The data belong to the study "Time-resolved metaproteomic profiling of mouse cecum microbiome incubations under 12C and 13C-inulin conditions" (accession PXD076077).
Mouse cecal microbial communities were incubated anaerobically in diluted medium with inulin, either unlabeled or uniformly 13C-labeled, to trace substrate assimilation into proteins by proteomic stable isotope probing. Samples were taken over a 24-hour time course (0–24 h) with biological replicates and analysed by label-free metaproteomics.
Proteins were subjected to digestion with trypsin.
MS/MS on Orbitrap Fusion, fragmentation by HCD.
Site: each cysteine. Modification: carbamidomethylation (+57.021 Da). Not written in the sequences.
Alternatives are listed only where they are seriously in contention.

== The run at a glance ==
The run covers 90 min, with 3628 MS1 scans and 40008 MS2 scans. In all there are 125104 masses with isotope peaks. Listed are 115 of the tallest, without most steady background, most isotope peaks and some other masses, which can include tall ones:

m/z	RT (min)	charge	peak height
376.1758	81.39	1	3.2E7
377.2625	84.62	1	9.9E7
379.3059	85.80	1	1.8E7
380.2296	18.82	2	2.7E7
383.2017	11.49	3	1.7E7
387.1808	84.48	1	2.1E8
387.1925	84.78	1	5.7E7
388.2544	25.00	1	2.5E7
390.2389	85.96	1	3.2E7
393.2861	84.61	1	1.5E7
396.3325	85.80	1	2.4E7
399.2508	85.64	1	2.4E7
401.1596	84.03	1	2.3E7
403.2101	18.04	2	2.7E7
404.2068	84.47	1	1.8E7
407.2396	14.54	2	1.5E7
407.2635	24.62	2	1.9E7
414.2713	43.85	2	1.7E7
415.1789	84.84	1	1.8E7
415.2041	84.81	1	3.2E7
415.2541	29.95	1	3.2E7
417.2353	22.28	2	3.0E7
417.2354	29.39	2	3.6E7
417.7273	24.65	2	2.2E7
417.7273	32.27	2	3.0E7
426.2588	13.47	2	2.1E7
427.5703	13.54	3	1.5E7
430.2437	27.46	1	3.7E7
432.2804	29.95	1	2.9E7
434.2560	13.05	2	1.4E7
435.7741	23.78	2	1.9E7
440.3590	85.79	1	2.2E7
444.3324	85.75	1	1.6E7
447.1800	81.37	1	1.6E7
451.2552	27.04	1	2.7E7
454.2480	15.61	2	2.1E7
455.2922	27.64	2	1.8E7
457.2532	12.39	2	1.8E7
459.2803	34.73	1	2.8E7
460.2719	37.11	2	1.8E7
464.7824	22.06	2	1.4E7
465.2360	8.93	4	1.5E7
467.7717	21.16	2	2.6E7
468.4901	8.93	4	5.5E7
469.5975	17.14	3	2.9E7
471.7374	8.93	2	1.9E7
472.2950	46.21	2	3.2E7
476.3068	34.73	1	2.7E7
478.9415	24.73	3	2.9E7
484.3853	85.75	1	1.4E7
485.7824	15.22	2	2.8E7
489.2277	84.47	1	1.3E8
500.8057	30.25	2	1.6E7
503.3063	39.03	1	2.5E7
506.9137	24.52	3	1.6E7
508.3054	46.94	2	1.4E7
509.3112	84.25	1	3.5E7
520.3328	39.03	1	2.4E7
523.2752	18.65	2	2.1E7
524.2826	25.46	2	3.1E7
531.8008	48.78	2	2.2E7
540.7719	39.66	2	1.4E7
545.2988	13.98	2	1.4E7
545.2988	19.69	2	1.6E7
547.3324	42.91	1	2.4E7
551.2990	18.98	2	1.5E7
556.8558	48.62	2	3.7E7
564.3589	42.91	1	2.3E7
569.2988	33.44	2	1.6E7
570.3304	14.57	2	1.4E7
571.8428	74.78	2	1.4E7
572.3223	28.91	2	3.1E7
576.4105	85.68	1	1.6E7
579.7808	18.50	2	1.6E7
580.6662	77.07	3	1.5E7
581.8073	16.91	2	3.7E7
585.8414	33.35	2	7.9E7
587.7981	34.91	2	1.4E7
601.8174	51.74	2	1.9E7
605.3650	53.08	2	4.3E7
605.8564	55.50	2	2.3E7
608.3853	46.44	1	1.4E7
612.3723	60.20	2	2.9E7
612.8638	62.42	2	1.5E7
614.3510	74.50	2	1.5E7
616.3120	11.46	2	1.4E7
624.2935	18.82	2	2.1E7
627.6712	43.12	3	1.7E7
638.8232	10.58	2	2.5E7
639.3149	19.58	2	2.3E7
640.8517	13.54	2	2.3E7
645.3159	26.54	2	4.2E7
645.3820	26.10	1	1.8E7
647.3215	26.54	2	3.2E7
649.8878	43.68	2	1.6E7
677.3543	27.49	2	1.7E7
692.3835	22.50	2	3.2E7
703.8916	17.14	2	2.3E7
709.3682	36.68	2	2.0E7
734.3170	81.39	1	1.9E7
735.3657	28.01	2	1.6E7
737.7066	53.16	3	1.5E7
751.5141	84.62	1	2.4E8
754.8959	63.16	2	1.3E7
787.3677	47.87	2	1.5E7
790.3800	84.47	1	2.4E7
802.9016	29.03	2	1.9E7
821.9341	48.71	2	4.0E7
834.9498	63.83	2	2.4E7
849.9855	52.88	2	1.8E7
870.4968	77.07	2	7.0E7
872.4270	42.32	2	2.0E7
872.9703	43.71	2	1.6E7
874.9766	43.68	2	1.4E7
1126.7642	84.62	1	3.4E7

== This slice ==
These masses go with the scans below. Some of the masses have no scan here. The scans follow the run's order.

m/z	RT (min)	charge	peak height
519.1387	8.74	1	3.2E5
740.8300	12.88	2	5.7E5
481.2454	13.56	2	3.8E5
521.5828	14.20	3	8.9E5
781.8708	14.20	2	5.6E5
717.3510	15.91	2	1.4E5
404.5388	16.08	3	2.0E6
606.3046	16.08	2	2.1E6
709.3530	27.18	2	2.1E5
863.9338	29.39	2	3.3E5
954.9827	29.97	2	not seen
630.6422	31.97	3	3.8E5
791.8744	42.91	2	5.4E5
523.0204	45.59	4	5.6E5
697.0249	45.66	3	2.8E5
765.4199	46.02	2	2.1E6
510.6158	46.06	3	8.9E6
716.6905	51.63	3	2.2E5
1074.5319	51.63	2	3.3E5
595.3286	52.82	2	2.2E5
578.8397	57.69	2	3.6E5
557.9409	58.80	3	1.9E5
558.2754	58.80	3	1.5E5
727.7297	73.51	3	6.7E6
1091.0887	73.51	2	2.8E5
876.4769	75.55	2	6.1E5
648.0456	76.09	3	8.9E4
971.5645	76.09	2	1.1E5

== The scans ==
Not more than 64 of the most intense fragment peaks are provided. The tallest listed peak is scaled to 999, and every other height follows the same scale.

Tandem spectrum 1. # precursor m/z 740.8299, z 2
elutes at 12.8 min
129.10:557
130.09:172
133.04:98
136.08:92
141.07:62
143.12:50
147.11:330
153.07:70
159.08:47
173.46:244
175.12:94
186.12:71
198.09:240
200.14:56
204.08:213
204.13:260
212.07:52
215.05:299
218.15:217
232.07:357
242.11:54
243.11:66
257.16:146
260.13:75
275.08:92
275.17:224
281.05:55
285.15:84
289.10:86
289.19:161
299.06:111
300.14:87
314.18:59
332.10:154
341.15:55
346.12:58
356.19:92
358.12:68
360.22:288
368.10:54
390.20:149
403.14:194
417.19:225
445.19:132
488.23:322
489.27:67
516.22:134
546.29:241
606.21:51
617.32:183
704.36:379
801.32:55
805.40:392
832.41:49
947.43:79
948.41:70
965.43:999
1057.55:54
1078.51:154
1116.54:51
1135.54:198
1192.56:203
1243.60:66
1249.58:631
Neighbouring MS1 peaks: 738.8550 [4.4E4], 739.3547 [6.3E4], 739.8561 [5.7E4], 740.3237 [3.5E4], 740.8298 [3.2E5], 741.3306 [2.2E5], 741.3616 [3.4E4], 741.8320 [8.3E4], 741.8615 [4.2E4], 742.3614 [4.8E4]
Sequence: unidentified

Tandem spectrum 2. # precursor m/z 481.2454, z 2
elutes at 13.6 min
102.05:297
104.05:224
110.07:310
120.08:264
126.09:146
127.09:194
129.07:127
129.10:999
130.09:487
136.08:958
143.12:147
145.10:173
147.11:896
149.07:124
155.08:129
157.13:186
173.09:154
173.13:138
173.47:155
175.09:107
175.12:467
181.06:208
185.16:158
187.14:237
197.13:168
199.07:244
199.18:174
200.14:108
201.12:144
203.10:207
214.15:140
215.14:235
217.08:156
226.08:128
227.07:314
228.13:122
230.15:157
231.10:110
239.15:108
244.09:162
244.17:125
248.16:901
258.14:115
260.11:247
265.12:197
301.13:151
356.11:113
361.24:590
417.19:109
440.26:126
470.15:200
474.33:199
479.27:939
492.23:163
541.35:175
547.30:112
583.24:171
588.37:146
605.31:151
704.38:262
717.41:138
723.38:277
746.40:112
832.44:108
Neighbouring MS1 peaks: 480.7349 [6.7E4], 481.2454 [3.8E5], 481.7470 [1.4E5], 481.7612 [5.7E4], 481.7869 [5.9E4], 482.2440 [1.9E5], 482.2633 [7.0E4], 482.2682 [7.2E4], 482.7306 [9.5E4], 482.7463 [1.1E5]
Sequence: EDENIITK
Probability correct: 99%
What each peak is:
- a1, 102.05
- y1-H2O, 129.10
- y1-NH3, 130.09
- y1, 147.11
- a2, 217.08
- b2-H2O, 227.07
- y2-H2O, 230.15
- y2, 248.16
- b3-H2O, 356.11
- y3, 361.24
- b4-H2O, 470.15
- y4, 474.33
- b5-H2O, 583.24
- y5, 588.37
- y6, 717.41
- y7, 832.44

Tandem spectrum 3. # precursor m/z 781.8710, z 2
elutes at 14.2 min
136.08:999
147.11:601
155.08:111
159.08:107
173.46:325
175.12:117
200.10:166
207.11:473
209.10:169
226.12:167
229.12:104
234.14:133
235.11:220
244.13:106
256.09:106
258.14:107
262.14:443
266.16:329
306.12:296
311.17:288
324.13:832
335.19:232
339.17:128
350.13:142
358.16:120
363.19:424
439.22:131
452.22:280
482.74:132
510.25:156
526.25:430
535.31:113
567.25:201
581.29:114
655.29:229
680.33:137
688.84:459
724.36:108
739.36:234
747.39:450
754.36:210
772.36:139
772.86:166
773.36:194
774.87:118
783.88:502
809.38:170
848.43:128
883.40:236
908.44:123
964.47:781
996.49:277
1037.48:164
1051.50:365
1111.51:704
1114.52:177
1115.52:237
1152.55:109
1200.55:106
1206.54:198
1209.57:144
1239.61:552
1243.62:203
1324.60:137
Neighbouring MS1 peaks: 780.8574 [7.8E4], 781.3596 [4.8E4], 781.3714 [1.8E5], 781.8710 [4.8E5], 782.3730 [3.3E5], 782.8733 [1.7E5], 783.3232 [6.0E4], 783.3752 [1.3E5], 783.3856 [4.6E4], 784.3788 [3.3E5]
Sequence: DAHKDIEVEYTDK
Probability correct: 99%
What each peak is:
- imm(Y), 136.08
- y1, 147.11
- a2, 159.08
- internal AH, 209.10
- internal DI, 229.12
- y2-H2O, 244.13
- y2, 262.14
- internal HK, 266.16
- b3-H2O, 306.12
- b3, 324.13
- internal DIE, 358.16
- y3, 363.19
- b4, 452.22
- y4, 526.25
- b5, 567.25
- y5, 655.29
- b6, 680.33
- y11++, 688.84
- y12++, 724.36
- y6, 754.36
- prec-H2O++, 772.86
- prec-H2O++ 13C, 773.36
- b7, 809.38
- y7, 883.40
- b8, 908.44
- y8, 996.49
- b9, 1037.48
- y9, 1111.51
- b10, 1200.55
- y10, 1239.61

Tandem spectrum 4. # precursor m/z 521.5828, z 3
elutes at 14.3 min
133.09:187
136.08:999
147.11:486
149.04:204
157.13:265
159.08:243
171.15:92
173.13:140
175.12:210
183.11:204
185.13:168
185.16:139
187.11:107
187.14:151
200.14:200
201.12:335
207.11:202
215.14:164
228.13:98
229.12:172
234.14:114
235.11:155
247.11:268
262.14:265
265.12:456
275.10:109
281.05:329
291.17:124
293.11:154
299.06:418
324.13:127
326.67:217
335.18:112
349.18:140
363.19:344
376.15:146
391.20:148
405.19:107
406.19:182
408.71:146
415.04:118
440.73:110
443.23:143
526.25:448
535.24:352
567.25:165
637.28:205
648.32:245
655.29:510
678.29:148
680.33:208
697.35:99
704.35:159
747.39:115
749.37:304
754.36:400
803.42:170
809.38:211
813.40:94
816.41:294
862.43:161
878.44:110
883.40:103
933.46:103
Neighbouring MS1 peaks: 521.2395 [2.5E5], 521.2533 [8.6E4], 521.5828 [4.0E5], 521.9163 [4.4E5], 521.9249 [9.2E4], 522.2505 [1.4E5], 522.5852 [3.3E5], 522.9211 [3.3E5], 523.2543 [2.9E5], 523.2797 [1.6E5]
The same neutral mass as scan 3, at another charge and at about the same time. Recurring here: scan 3's b7, y1, y2, y3, y4, y5, y6 and y7.
Sequence: DAHKDIEVEYTDK
Probability correct: 99%
What each peak is:
- imm(Y), 136.08
- y1, 147.11
- a2, 159.08
- y2, 262.14
- b3, 324.13
- y3, 363.19
- b7++, 405.19
- y4, 526.25
- b5, 567.25
- y5-H2O, 637.28
- y5, 655.29
- b6, 680.33
- y6, 754.36
- b7, 809.38
- y7, 883.40

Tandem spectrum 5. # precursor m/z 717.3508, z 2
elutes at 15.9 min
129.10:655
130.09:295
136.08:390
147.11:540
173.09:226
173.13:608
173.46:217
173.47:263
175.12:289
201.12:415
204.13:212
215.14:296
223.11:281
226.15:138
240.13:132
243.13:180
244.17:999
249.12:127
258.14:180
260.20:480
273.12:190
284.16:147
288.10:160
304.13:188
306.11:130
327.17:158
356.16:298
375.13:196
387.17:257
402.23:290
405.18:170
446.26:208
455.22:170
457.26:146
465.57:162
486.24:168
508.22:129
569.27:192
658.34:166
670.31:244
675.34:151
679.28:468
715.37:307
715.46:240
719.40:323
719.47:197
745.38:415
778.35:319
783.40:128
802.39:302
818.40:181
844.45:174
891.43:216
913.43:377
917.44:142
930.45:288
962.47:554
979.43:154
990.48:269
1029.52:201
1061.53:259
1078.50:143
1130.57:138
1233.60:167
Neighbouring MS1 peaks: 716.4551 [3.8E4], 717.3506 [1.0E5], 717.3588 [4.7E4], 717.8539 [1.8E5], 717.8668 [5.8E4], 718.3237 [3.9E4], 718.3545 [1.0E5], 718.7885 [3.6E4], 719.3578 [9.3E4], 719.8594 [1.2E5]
Sequence: VGM[Oxidation]TVQSGPDADIK
Probability correct: 99%
What each peak is:
- a2, 129.10
- y1-NH3, 130.09
- y1, 147.11
- b3-CH4SO, 240.13
- y2, 260.20
- internal QSG, 273.12
- internal GM[Oxidation]T-H2O, 288.10
- b3, 304.13
- internal GM[Oxidation]T, 306.11
- b4-H2O, 387.17
- b4, 405.18
- y4, 446.26
- b5-H2O, 486.24
- y6, 658.34
- y7, 715.37
- y8, 802.39
- y9-NH3, 913.43
- y9, 930.45
- y10, 1029.52
- y11, 1130.57

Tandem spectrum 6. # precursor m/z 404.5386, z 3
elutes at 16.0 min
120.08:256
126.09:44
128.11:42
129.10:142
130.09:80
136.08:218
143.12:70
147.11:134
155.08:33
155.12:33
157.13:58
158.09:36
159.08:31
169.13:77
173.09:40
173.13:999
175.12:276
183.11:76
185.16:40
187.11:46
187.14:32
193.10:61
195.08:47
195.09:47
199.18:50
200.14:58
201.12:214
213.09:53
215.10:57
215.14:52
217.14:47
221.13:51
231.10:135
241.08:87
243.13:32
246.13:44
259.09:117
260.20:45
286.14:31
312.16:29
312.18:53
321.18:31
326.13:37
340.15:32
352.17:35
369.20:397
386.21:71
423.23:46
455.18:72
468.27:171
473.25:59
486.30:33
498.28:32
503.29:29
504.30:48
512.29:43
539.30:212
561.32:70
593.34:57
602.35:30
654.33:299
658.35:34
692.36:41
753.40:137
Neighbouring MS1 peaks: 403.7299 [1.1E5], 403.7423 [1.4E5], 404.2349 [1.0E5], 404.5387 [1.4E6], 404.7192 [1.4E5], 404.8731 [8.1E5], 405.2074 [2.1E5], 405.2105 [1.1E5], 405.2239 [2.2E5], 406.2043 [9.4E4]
Sequence: SLDEIDAVGHR
Probability correct: 99%
What each peak is:
- y1-NH3, 158.09
- a2, 173.13
- y1, 175.12
- b2-H2O, 183.11
- internal GH, 195.09
- b2, 201.12
- internal EI-CO, 215.14
- internal EI, 243.13
- internal DAV, 286.14
- y2, 312.18
- y3-NH3, 352.17
- y3, 369.20
- y4, 468.27
- y5, 539.30
- y6, 654.33

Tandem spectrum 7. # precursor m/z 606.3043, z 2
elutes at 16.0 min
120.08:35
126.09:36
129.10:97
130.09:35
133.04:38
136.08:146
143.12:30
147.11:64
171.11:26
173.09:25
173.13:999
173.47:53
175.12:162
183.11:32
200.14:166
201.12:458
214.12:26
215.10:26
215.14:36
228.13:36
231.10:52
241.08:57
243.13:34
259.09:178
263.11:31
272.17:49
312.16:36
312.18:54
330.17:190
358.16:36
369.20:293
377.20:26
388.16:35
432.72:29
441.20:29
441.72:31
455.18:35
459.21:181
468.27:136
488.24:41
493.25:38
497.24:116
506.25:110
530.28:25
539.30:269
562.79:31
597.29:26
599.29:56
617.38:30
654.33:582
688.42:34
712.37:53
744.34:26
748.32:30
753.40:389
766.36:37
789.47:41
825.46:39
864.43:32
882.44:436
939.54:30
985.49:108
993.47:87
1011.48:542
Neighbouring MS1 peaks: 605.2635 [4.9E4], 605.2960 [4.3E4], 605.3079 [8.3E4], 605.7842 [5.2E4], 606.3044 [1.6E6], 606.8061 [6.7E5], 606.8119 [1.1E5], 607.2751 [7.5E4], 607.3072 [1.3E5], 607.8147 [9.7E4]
Sequence: SLEDIDAVGHR
Probability correct: 75%
What each peak is:
- internal AV-CO, 143.12
- internal AV, 171.11
- a2, 173.13
- y1, 175.12
- b2-H2O, 183.11
- b2, 201.12
- internal LE-CO, 215.14
- internal LE, 243.13
- b3-H2O, 312.16
- y2, 312.18
- b3, 330.17
- internal LED, 358.16
- y3, 369.20
- y8-H2O++, 432.72
- y8++, 441.72
- y4, 468.27
- y9-H2O++, 497.24
- y9++, 506.25
- y5, 539.30
- y10++, 562.79
- prec-H2O++, 597.29
- y6, 654.33
- b7, 744.34
- y8-H2O, 864.43
- y8, 882.44
- y9-H2O, 993.47
- y9, 1011.48
Probable co-eluting peptide: NICLLGHGGSGK, 2+, precursor 606.81. Ions: y1 147.11, b2 228.13, b3 388.16, y7 599.29, y8 712.37, y9 825.46, y10 985.49

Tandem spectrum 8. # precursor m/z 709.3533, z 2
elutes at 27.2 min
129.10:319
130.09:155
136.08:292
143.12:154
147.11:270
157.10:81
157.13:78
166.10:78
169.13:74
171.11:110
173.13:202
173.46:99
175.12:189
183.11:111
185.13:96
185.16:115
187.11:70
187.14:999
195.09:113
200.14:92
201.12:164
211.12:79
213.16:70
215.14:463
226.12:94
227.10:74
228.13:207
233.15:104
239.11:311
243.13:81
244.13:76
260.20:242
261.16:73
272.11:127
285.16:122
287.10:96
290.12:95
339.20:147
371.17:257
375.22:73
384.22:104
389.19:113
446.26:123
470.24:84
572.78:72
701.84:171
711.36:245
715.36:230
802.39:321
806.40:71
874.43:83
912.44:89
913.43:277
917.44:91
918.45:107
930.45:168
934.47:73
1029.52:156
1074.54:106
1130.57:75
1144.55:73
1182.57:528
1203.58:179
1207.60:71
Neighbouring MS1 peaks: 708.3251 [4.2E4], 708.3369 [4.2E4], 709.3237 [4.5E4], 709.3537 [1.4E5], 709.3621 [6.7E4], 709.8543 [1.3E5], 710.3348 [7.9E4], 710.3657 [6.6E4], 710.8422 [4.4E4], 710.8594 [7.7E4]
Relative to scan 5, the neutral mass is about 16.00 Da lighter. Shared peaks include scan 5's y1, y2, y4, y7, y8, y9, y10 and y11. Moved by the same mass: scan 5's b4 to 389.19.
Sequence: VGMTVQSGPDADIK
Probability correct: 99%
What each peak is:
- a2, 129.10
- y1-NH3, 130.09
- y1, 147.11
- b2, 157.10
- y2, 260.20
- internal GMT-H2O, 272.11
- internal GMT, 290.12
- b4-H2O, 371.17
- y3, 375.22
- b4, 389.19
- y4, 446.26
- b5-H2O, 470.24
- y7, 715.36
- y8, 802.39
- y9-H2O, 912.44
- y9-NH3, 913.43
- y9, 930.45
- y10, 1029.52
- y11, 1130.57

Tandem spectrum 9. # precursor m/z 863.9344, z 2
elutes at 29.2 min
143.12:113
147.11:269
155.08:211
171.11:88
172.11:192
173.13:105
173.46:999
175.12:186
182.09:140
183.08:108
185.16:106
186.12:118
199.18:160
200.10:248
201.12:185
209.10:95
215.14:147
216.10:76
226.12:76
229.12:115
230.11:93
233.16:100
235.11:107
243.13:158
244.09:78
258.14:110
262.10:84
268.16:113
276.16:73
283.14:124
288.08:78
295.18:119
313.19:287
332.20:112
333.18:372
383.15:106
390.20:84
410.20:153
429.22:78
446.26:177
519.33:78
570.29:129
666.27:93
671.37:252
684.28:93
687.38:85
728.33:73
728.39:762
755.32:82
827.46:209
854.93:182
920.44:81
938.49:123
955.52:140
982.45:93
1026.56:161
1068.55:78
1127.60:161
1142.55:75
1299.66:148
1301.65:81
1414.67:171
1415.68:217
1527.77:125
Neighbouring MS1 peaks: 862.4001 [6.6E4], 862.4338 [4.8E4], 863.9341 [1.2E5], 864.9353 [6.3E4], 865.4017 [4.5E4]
Sequence: QAIDGDTAQVGPQIGEK
Probability correct: 70%
Not ruled out: QAIDGDTAQVGPQVAEK (25%)
Different peptides fit this precursor.
What each peak is (first sequence):
- internal IG-CO, 143.12
- y1, 147.11
- internal GP, 155.08
- internal IG, 171.11
- a2, 172.11
- b2-H2O, 182.09
- b2-NH3, 183.08
- b2, 200.10
- internal ID-CO, 201.12
- internal PQ, 226.12
- internal ID, 229.12
- y2-H2O, 258.14
- y2, 276.16
- internal GPQ, 283.14
- internal DGD, 288.08
- b3-H2O, 295.18
- b3, 313.19
- y3, 333.18
- b4-H2O, 410.20
- y4, 446.26
- y6, 671.37
- b7-NH3, 684.28
- y7, 728.39
- b8-NH3, 755.32
- y8, 827.46
- prec-H2O++, 854.93
- y9-NH3, 938.49
- y9, 955.52
- b10-NH3, 982.45
- y10, 1026.56
- y11, 1127.60
- y13, 1299.66
- y14, 1414.67
- y14 13C, 1415.68
- y15, 1527.77

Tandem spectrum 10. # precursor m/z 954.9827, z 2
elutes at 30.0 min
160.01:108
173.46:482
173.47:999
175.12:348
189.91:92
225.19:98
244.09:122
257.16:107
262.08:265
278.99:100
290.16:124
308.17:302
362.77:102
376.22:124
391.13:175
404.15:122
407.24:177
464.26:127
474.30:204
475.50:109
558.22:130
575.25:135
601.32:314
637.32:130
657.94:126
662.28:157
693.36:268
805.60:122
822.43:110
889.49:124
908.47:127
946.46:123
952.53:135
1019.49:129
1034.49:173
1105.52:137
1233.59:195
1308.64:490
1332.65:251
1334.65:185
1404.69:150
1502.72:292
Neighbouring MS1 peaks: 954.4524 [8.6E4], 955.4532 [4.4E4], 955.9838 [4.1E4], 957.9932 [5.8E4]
Sequence: GLHVGHPEGYTATDIVSR
Probability correct: 90%
What each peak is:
- y1, 175.12
- b3-H2O, 290.16
- b3, 308.17
- b4, 407.24
- b5, 464.26
- y4, 474.30
- b6, 601.32
- prec-NH3++, 946.46
- y12, 1308.64
- y14, 1502.72

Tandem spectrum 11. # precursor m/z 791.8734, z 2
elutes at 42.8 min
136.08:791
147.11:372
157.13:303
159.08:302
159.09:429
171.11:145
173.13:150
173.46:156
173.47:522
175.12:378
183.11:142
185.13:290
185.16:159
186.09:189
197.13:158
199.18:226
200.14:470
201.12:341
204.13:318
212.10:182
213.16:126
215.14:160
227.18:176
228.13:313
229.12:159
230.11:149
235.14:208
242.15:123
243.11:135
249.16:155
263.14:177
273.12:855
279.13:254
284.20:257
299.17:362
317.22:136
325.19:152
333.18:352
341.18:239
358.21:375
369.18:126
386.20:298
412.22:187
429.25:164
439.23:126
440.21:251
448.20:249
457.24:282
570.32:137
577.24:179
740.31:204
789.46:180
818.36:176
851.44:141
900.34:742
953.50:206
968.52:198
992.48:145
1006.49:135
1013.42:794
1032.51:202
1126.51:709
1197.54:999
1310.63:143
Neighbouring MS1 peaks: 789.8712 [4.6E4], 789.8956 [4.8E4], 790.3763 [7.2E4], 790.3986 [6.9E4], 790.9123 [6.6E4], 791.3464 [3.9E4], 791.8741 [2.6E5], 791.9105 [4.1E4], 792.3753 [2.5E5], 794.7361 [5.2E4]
Sequence: SANIALICYEDGEK
Probability correct: 99%
What each peak is:
- imm(Y), 136.08
- y1, 147.11
- internal IA-CO, 157.13
- b2, 159.08
- internal IA, 185.13
- internal AN, 186.09
- internal LI-CO, 199.18
- internal NI-CO, 200.14
- internal LI, 227.18
- internal NI, 228.13
- b3, 273.12
- internal ANI, 299.17
- y3, 333.18
- a4, 358.21
- b4-NH3, 369.18
- b4, 386.20
- a5, 429.25
- b5-H2O, 439.23
- b5-NH3, 440.21
- y4, 448.20
- b5, 457.24
- b6, 570.32
- y5, 577.24
- y6, 740.31
- y7, 900.34
- b9, 1006.49
- y8, 1013.42
- y9, 1126.51
- y10, 1197.54
- y11, 1310.63

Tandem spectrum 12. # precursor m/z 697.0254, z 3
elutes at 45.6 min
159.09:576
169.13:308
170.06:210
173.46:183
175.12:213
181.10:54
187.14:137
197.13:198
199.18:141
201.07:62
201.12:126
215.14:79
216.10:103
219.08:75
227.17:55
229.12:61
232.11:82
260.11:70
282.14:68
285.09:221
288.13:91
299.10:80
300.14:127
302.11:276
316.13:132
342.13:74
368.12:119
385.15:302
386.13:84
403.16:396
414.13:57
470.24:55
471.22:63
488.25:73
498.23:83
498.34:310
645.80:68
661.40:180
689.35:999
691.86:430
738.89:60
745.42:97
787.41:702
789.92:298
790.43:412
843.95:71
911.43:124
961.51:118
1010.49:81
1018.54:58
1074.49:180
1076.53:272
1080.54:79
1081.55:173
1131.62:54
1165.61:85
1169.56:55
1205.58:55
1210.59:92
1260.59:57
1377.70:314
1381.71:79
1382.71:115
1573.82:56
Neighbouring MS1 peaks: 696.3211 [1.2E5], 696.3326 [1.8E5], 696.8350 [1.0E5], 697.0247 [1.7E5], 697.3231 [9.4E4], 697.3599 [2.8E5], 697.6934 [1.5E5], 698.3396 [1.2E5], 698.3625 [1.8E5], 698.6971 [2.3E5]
Sequence: WDTIPVPDEYKEEALKR
Probability correct: 99%
What each peak is:
- imm(W), 159.09
- y1, 175.12
- b2, 302.11
- internal PDE, 342.13
- b3-H2O, 385.15
- b3, 403.16
- b4-H2O, 498.23
- y11++, 689.35
- y12++, 738.89
- y6, 745.42
- y13++, 787.41
- y14++, 843.95
- y9, 1165.61
- y11, 1377.70
- y13, 1573.82
Probable co-eluting peptide: WEDGNEYPLIR, 2+, precursor 696.33. Ions: b2 316.13, y4 498.34, y5 661.40, y8 961.51, y9 1076.53, y10 1205.58

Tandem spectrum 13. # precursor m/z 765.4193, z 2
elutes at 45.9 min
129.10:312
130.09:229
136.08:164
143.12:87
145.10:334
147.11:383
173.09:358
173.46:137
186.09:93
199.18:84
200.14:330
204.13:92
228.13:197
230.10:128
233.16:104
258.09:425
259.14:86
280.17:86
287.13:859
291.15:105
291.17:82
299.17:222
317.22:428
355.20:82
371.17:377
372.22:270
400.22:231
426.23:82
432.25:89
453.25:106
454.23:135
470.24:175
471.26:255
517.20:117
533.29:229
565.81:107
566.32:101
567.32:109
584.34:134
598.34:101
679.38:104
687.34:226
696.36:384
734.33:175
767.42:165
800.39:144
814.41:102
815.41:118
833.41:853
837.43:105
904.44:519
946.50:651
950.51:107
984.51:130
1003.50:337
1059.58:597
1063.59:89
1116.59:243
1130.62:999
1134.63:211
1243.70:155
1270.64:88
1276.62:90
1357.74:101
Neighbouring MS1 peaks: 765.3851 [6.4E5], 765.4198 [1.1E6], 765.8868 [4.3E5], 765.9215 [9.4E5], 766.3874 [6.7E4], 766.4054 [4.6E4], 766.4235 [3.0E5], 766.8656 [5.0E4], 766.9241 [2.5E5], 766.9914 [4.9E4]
Sequence: TANIALLHYTDGIK
Probability correct: 99%
What each peak is:
- y1-H2O, 129.10
- y1-NH3, 130.09
- imm(Y), 136.08
- a2, 145.10
- y1, 147.11
- b2, 173.09
- internal AN, 186.09
- internal NI-CO, 200.14
- internal NI, 228.13
- a3, 259.14
- b3, 287.13
- internal ANI, 299.17
- y3, 317.22
- a4, 372.22
- b4, 400.22
- y4, 432.25
- b5-H2O, 453.25
- b5-NH3, 454.23
- b5, 471.26
- internal HYTD, 517.20
- y5, 533.29
- y10++, 565.81
- b6-H2O, 566.32
- b6-NH3, 567.32
- b6, 584.34
- y12++, 679.38
- y6, 696.36
- y7-H2O, 815.41
- y7, 833.41
- y8, 946.50
- y9, 1059.58
- y10, 1130.62
- y11, 1243.70
- b12, 1270.64
- y12, 1357.74
Probable co-eluting peptide: GVPCIVAVEQDASGK, 2+, precursor 765.38. Ions: y2 204.13, y3 291.17, y7 734.33, y9 904.44, y10 1003.50, y11 1116.59, y12 1276.62

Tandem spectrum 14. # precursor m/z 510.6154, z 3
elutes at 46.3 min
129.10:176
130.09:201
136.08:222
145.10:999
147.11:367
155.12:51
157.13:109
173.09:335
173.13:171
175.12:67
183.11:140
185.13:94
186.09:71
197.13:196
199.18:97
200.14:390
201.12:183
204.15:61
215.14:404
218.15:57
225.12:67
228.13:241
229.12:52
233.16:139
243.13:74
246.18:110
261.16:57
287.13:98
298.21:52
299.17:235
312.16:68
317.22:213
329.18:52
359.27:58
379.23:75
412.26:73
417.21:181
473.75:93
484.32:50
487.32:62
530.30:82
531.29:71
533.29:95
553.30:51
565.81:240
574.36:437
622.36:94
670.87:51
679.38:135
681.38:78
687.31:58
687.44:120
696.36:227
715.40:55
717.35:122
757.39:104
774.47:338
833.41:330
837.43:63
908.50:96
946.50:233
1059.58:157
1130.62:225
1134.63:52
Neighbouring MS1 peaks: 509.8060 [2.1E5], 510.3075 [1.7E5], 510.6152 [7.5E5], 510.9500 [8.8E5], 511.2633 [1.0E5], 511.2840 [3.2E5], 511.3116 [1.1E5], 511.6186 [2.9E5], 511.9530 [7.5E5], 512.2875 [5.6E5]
The same neutral mass as scan 13, at another charge and at about the same time. Recurring here: scan 13's y5, y6, y7, y8, y9, y10, y10++ and y12++.
Sequence: TANIALLHYTDGIK
Probability correct: 99%
What each peak is:
- y1-H2O, 129.10
- y1-NH3, 130.09
- imm(Y), 136.08
- a2, 145.10
- y1, 147.11
- internal IA-CO, 157.13
- b2, 173.09
- internal IA, 185.13
- internal AN, 186.09
- internal NI-CO, 200.14
- internal NI, 228.13
- b3, 287.13
- internal IAL, 298.21
- internal ANI, 299.17
- y3, 317.22
- internal NIAL, 412.26
- y7++, 417.21
- y8++, 473.75
- y9++, 530.30
- y5, 533.29
- y10++, 565.81
- y11++, 622.36
- y12-NH3++, 670.87
- y12++, 679.38
- y6, 696.36
- y7, 833.41
- y8, 946.50
- y9, 1059.58
- y10, 1130.62

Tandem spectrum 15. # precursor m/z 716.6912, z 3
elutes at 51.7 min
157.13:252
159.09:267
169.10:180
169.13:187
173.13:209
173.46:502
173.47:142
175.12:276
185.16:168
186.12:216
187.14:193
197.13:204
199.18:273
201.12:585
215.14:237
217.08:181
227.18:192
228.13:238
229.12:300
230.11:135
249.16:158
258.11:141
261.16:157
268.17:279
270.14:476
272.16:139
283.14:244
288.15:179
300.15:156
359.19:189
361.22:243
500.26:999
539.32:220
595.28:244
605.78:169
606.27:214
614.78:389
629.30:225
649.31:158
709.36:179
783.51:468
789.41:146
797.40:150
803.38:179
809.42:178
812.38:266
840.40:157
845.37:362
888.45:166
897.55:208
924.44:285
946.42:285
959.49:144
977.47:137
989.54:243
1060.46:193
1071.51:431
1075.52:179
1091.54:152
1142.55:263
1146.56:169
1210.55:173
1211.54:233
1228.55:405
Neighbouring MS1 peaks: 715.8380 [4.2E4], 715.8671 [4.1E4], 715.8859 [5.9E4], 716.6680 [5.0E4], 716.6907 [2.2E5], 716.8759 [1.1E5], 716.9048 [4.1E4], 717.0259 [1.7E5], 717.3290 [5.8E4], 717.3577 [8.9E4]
Sequence: ATLTGLISYPANTESEPNNR
Probability correct: 90%
What each peak is:
- y1, 175.12
- b3-H2O, 268.17
- internal LTG, 272.16
- internal PAN, 283.14
- y4, 500.26
- b6-H2O, 539.32
- y11-H2O++, 605.78
- y11-H2O++ 13C, 606.27
- y11++, 614.78
- y5, 629.30
- y7, 845.37
- y8, 946.42
- y9, 1060.46
- y11-H2O, 1210.55
- y11, 1228.55

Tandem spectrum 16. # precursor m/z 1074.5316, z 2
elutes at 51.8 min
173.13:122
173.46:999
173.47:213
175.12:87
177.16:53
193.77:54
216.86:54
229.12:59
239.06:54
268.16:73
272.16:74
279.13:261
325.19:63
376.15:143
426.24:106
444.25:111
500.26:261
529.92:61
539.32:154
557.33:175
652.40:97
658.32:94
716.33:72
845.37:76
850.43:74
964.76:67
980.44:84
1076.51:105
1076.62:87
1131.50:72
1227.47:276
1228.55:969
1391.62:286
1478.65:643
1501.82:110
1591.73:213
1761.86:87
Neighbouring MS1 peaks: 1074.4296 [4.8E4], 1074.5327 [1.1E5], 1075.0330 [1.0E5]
The same neutral mass as scan 15, in a different charge state and at about the same time. The peaks in common include scan 15's y1, y4, y7 and y11.
Sequence: ATLTGLISYPANTESEPNNR
Probability correct: 99%
What each peak is:
- y1, 175.12
- b3-H2O, 268.16
- internal LTG, 272.16
- b5-H2O, 426.24
- b5, 444.25
- y4, 500.26
- b6-H2O, 539.32
- b6, 557.33
- b7-H2O, 652.40
- y6, 716.33
- y7, 845.37
- y10, 1131.50
- y11, 1228.55
- y12, 1391.62
- y13, 1478.65
- y14, 1591.73

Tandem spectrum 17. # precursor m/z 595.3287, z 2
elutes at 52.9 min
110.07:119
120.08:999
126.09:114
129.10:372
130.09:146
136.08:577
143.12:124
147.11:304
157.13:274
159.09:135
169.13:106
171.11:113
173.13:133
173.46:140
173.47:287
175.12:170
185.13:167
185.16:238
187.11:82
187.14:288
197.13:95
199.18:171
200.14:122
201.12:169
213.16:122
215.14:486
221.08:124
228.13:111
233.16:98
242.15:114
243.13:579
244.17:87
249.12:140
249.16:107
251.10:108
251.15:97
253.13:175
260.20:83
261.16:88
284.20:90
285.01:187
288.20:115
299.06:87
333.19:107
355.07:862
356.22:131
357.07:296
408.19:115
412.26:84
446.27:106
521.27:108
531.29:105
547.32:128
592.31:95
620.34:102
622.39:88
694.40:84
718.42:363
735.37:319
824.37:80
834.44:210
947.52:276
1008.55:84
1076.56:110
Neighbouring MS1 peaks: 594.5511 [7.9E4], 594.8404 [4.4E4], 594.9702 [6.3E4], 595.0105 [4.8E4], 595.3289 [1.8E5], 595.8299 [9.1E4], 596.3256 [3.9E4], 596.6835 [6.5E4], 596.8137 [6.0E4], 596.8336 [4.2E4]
Sequence: IELVDVICTK
Probability correct: 99%
What each peak is:
- y1-H2O, 129.10
- y1-NH3, 130.09
- y1, 147.11
- a2, 215.14
- b2, 243.13
- b3, 356.22
- y3, 408.19
- y4, 521.27
- y5, 620.34
- y6, 735.37
- y7, 834.44
- y8, 947.52
- y9, 1076.56

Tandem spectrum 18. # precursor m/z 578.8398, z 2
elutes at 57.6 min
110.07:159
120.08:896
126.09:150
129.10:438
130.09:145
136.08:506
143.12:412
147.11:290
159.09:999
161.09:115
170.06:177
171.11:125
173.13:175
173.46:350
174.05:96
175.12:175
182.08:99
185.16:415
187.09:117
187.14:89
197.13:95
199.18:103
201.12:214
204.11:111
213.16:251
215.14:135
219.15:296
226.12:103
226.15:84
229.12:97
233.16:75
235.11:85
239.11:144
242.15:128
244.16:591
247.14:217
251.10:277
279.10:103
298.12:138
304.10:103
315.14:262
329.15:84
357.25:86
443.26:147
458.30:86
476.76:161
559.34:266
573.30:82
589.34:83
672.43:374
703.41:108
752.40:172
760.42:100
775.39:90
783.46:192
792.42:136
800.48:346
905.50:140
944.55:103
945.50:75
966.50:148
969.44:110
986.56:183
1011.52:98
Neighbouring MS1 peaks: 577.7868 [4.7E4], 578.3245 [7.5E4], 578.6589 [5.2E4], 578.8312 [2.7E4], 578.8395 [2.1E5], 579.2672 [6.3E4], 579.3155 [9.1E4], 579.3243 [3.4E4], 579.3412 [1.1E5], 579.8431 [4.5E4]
Sequence: GLWQITTIPK
Probability correct: 99%
What each peak is:
- y1-H2O, 129.10
- y1-NH3, 130.09
- a2, 143.12
- y1, 147.11
- imm(W), 159.09
- b2, 171.11
- y2-H2O, 226.15
- y2, 244.16
- y3, 357.25
- y4, 458.30
- y5, 559.34
- y6, 672.43
- y7-NH3, 783.46
- y7, 800.48
- y8, 986.56

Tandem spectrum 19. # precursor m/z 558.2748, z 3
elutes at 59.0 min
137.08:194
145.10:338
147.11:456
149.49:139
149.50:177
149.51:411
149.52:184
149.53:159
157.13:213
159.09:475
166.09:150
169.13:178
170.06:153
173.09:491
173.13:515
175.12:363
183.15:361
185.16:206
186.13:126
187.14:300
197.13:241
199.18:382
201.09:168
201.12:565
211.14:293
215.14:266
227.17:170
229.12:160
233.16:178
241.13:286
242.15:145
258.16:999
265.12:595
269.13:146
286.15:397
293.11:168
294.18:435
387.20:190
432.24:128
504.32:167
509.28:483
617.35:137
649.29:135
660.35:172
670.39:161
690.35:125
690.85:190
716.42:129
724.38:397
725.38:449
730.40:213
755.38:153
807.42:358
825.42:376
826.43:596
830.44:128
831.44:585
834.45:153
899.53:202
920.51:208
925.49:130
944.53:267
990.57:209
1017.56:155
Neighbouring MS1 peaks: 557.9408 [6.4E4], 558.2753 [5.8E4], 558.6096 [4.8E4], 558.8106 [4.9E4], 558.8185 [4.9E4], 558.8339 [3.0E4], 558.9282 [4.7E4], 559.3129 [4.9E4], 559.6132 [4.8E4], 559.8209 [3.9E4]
Sequence: YEM[Oxidation]YLHDLSPIFK isolated at M+1
Probability correct: 30%
What each peak is:
- y1, 147.11
- a2, 265.12
- b2, 293.11
- y2, 294.18
- y4, 504.32
- y11++, 690.35
- y11++ 13C, 690.85

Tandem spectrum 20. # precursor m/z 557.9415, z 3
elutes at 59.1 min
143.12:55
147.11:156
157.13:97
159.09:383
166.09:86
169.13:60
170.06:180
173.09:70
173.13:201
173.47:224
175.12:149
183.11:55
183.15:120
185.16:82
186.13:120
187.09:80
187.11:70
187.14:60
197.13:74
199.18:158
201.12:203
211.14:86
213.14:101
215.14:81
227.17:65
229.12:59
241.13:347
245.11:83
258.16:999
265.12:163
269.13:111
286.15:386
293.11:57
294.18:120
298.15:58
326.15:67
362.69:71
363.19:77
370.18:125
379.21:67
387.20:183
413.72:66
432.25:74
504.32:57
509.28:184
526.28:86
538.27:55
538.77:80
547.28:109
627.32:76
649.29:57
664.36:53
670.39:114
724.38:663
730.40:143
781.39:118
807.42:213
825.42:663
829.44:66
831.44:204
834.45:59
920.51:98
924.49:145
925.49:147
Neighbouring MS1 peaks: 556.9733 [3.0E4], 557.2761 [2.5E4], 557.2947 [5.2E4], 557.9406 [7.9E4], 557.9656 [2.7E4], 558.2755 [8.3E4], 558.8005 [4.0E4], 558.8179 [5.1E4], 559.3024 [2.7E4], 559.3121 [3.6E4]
Sequence: YEM[Oxidation]YLHDLSPIFK
Probability correct: 90%
What each peak is:
- y1, 147.11
- a2, 265.12
- b2, 293.11
- y2, 294.18
- y4, 504.32

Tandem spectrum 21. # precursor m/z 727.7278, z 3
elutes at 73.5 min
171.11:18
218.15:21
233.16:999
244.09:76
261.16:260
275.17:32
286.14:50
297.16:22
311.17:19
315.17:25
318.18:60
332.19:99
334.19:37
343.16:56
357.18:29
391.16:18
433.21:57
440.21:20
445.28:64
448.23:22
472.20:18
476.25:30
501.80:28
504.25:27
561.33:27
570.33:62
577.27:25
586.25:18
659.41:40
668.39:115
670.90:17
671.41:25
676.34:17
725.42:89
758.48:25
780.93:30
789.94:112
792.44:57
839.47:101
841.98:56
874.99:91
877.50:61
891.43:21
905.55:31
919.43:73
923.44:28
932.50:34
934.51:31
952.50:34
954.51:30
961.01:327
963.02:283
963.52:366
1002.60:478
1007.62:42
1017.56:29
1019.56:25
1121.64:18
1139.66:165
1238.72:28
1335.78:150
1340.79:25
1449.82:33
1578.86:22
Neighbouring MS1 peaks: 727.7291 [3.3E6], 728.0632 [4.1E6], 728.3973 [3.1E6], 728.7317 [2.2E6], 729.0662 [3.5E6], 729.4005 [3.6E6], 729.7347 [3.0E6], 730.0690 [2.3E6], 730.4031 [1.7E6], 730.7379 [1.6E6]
Sequence: FLGDAVENPVHPFVTILGGAK
Probability correct: 99%
What each peak is:
- internal LG, 171.11
- y2, 218.15
- a2, 233.16
- internal EN, 244.09
- b2, 261.16
- y3, 275.17
- internal LGD, 286.14
- internal NPV, 311.17
- y4-NH3, 315.17
- b3, 318.18
- y4, 332.19
- internal PVH, 334.19
- internal VEN, 343.16
- internal LGDA, 357.18
- b4, 433.21
- internal VENP, 440.21
- y5, 445.28
- internal NPVH, 448.23
- a5, 476.25
- y10++, 501.80
- b5, 504.25
- y11-H2O++, 561.33
- y11++, 570.33
- y7, 659.41
- y13++, 668.39
- y14++, 725.42
- y8, 758.48
- y15-H2O++, 780.93
- y15++, 789.94
- y16++, 839.47
- y17++, 874.99
- y9, 905.55
- y18++, 932.50
- y19-NH3++, 952.50
- y19++, 961.01
- y10, 1002.60
- y20++, 1017.56
- y11-H2O, 1121.64
- y11, 1139.66
- y12, 1238.72
- y13, 1335.78
- y14, 1449.82
- y15, 1578.86

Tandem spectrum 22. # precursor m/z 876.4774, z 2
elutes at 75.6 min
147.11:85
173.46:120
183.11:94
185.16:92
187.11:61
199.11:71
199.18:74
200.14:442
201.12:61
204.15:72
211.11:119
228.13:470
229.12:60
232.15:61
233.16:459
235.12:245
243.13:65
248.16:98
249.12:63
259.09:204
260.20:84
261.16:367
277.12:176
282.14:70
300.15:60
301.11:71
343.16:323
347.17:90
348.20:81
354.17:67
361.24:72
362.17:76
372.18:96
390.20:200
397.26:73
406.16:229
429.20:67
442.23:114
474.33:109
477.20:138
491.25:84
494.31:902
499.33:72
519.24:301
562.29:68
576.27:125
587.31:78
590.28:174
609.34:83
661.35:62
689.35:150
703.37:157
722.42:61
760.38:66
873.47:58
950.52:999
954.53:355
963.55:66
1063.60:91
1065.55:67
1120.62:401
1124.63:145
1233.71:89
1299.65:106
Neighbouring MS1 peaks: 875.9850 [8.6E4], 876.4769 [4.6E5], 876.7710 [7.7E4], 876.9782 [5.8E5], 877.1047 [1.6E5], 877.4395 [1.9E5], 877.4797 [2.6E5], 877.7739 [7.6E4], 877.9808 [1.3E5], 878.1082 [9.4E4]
Sequence: LFEEIGIPYTDLITK
Probability correct: 99%
What each peak is:
- y1, 147.11
- a2, 233.16
- y2, 248.16
- b2, 261.16
- internal EIG-H2O, 282.14
- internal EIG, 300.15
- internal EEI-H2O, 354.17
- y3, 361.24
- internal PYT, 362.17
- internal EEI, 372.18
- b3, 390.20
- internal FEE, 406.16
- internal EEIG, 429.20
- y4, 474.33
- internal PYTD, 477.20
- a4, 491.25
- b4, 519.24
- internal PYTDL, 590.28
- a6, 661.35
- b6, 689.35
- internal PYTDLI, 703.37
- y8, 950.52
- y9, 1063.60
- y10, 1120.62
- y11, 1233.71

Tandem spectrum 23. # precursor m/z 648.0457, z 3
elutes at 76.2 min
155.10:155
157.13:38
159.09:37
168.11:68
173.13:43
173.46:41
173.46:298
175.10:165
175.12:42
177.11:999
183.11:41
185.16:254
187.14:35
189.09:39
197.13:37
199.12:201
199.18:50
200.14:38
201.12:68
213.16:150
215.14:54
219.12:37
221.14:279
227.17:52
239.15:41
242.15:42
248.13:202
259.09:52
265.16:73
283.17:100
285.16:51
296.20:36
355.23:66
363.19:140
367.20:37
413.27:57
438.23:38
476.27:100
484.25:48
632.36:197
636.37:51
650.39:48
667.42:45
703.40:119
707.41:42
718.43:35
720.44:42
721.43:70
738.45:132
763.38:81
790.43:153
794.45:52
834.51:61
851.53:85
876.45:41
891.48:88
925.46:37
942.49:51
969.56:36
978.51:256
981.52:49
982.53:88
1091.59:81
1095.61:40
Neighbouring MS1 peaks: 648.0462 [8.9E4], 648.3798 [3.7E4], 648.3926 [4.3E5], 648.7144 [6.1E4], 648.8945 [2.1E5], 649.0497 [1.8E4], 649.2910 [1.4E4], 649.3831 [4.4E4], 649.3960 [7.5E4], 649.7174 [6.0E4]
Sequence: VLNGLGIAIISTSAGVITDK
Probability correct: 99%
What each peak is:
- a2, 185.16
- b2, 213.16
- internal GIA, 242.15
- internal LNG, 285.16
- internal LGIA, 355.23
- y3, 363.19
- b4-NH3, 367.20
- y4, 476.27
- y6, 632.36
- b7-NH3, 650.39
- b7, 667.42
- y7, 703.40
- b8-H2O, 720.44
- b8-NH3, 721.43
- b8, 738.45
- y8, 790.43
- b9-NH3, 834.51
- b9, 851.53
- y9, 891.48
- y10, 978.51
- y11, 1091.59

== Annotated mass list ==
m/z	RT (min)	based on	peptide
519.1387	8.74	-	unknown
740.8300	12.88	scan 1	unknown
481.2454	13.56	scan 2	EDENIITK
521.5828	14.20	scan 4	DAHKDIEVEYTDK
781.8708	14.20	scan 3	DAHKDIEVEYTDK
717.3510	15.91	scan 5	VGM[Oxidation]TVQSGPDADIK
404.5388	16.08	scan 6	SLDEIDAVGHR
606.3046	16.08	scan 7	SLEDIDAVGHR (uncertain)
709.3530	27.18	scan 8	VGMTVQSGPDADIK
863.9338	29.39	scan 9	QAIDGDTAQVGPQIGEK (uncertain)
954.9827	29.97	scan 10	GLHVGHPEGYTATDIVSR
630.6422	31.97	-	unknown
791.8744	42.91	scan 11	SANIALICYEDGEK
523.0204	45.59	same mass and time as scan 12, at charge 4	WDTIPVPDEYKEEALKR
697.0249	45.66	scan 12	WDTIPVPDEYKEEALKR
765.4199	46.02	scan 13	TANIALLHYTDGIK
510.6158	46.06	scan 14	TANIALLHYTDGIK
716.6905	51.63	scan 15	ATLTGLISYPANTESEPNNR
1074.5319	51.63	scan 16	ATLTGLISYPANTESEPNNR
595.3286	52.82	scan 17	IELVDVICTK
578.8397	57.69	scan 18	GLWQITTIPK
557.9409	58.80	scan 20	YEM[Oxidation]YLHDLSPIFK
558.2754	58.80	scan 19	YEM[Oxidation]YLHDLSPIFK isolated at M+1 (only a guess)
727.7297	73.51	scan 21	FLGDAVENPVHPFVTILGGAK
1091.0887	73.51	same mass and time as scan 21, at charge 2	FLGDAVENPVHPFVTILGGAK
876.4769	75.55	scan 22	LFEEIGIPYTDLITK
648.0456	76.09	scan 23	VLNGLGIAIISTSAGVITDK
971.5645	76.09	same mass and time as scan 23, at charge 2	VLNGLGIAIISTSAGVITDK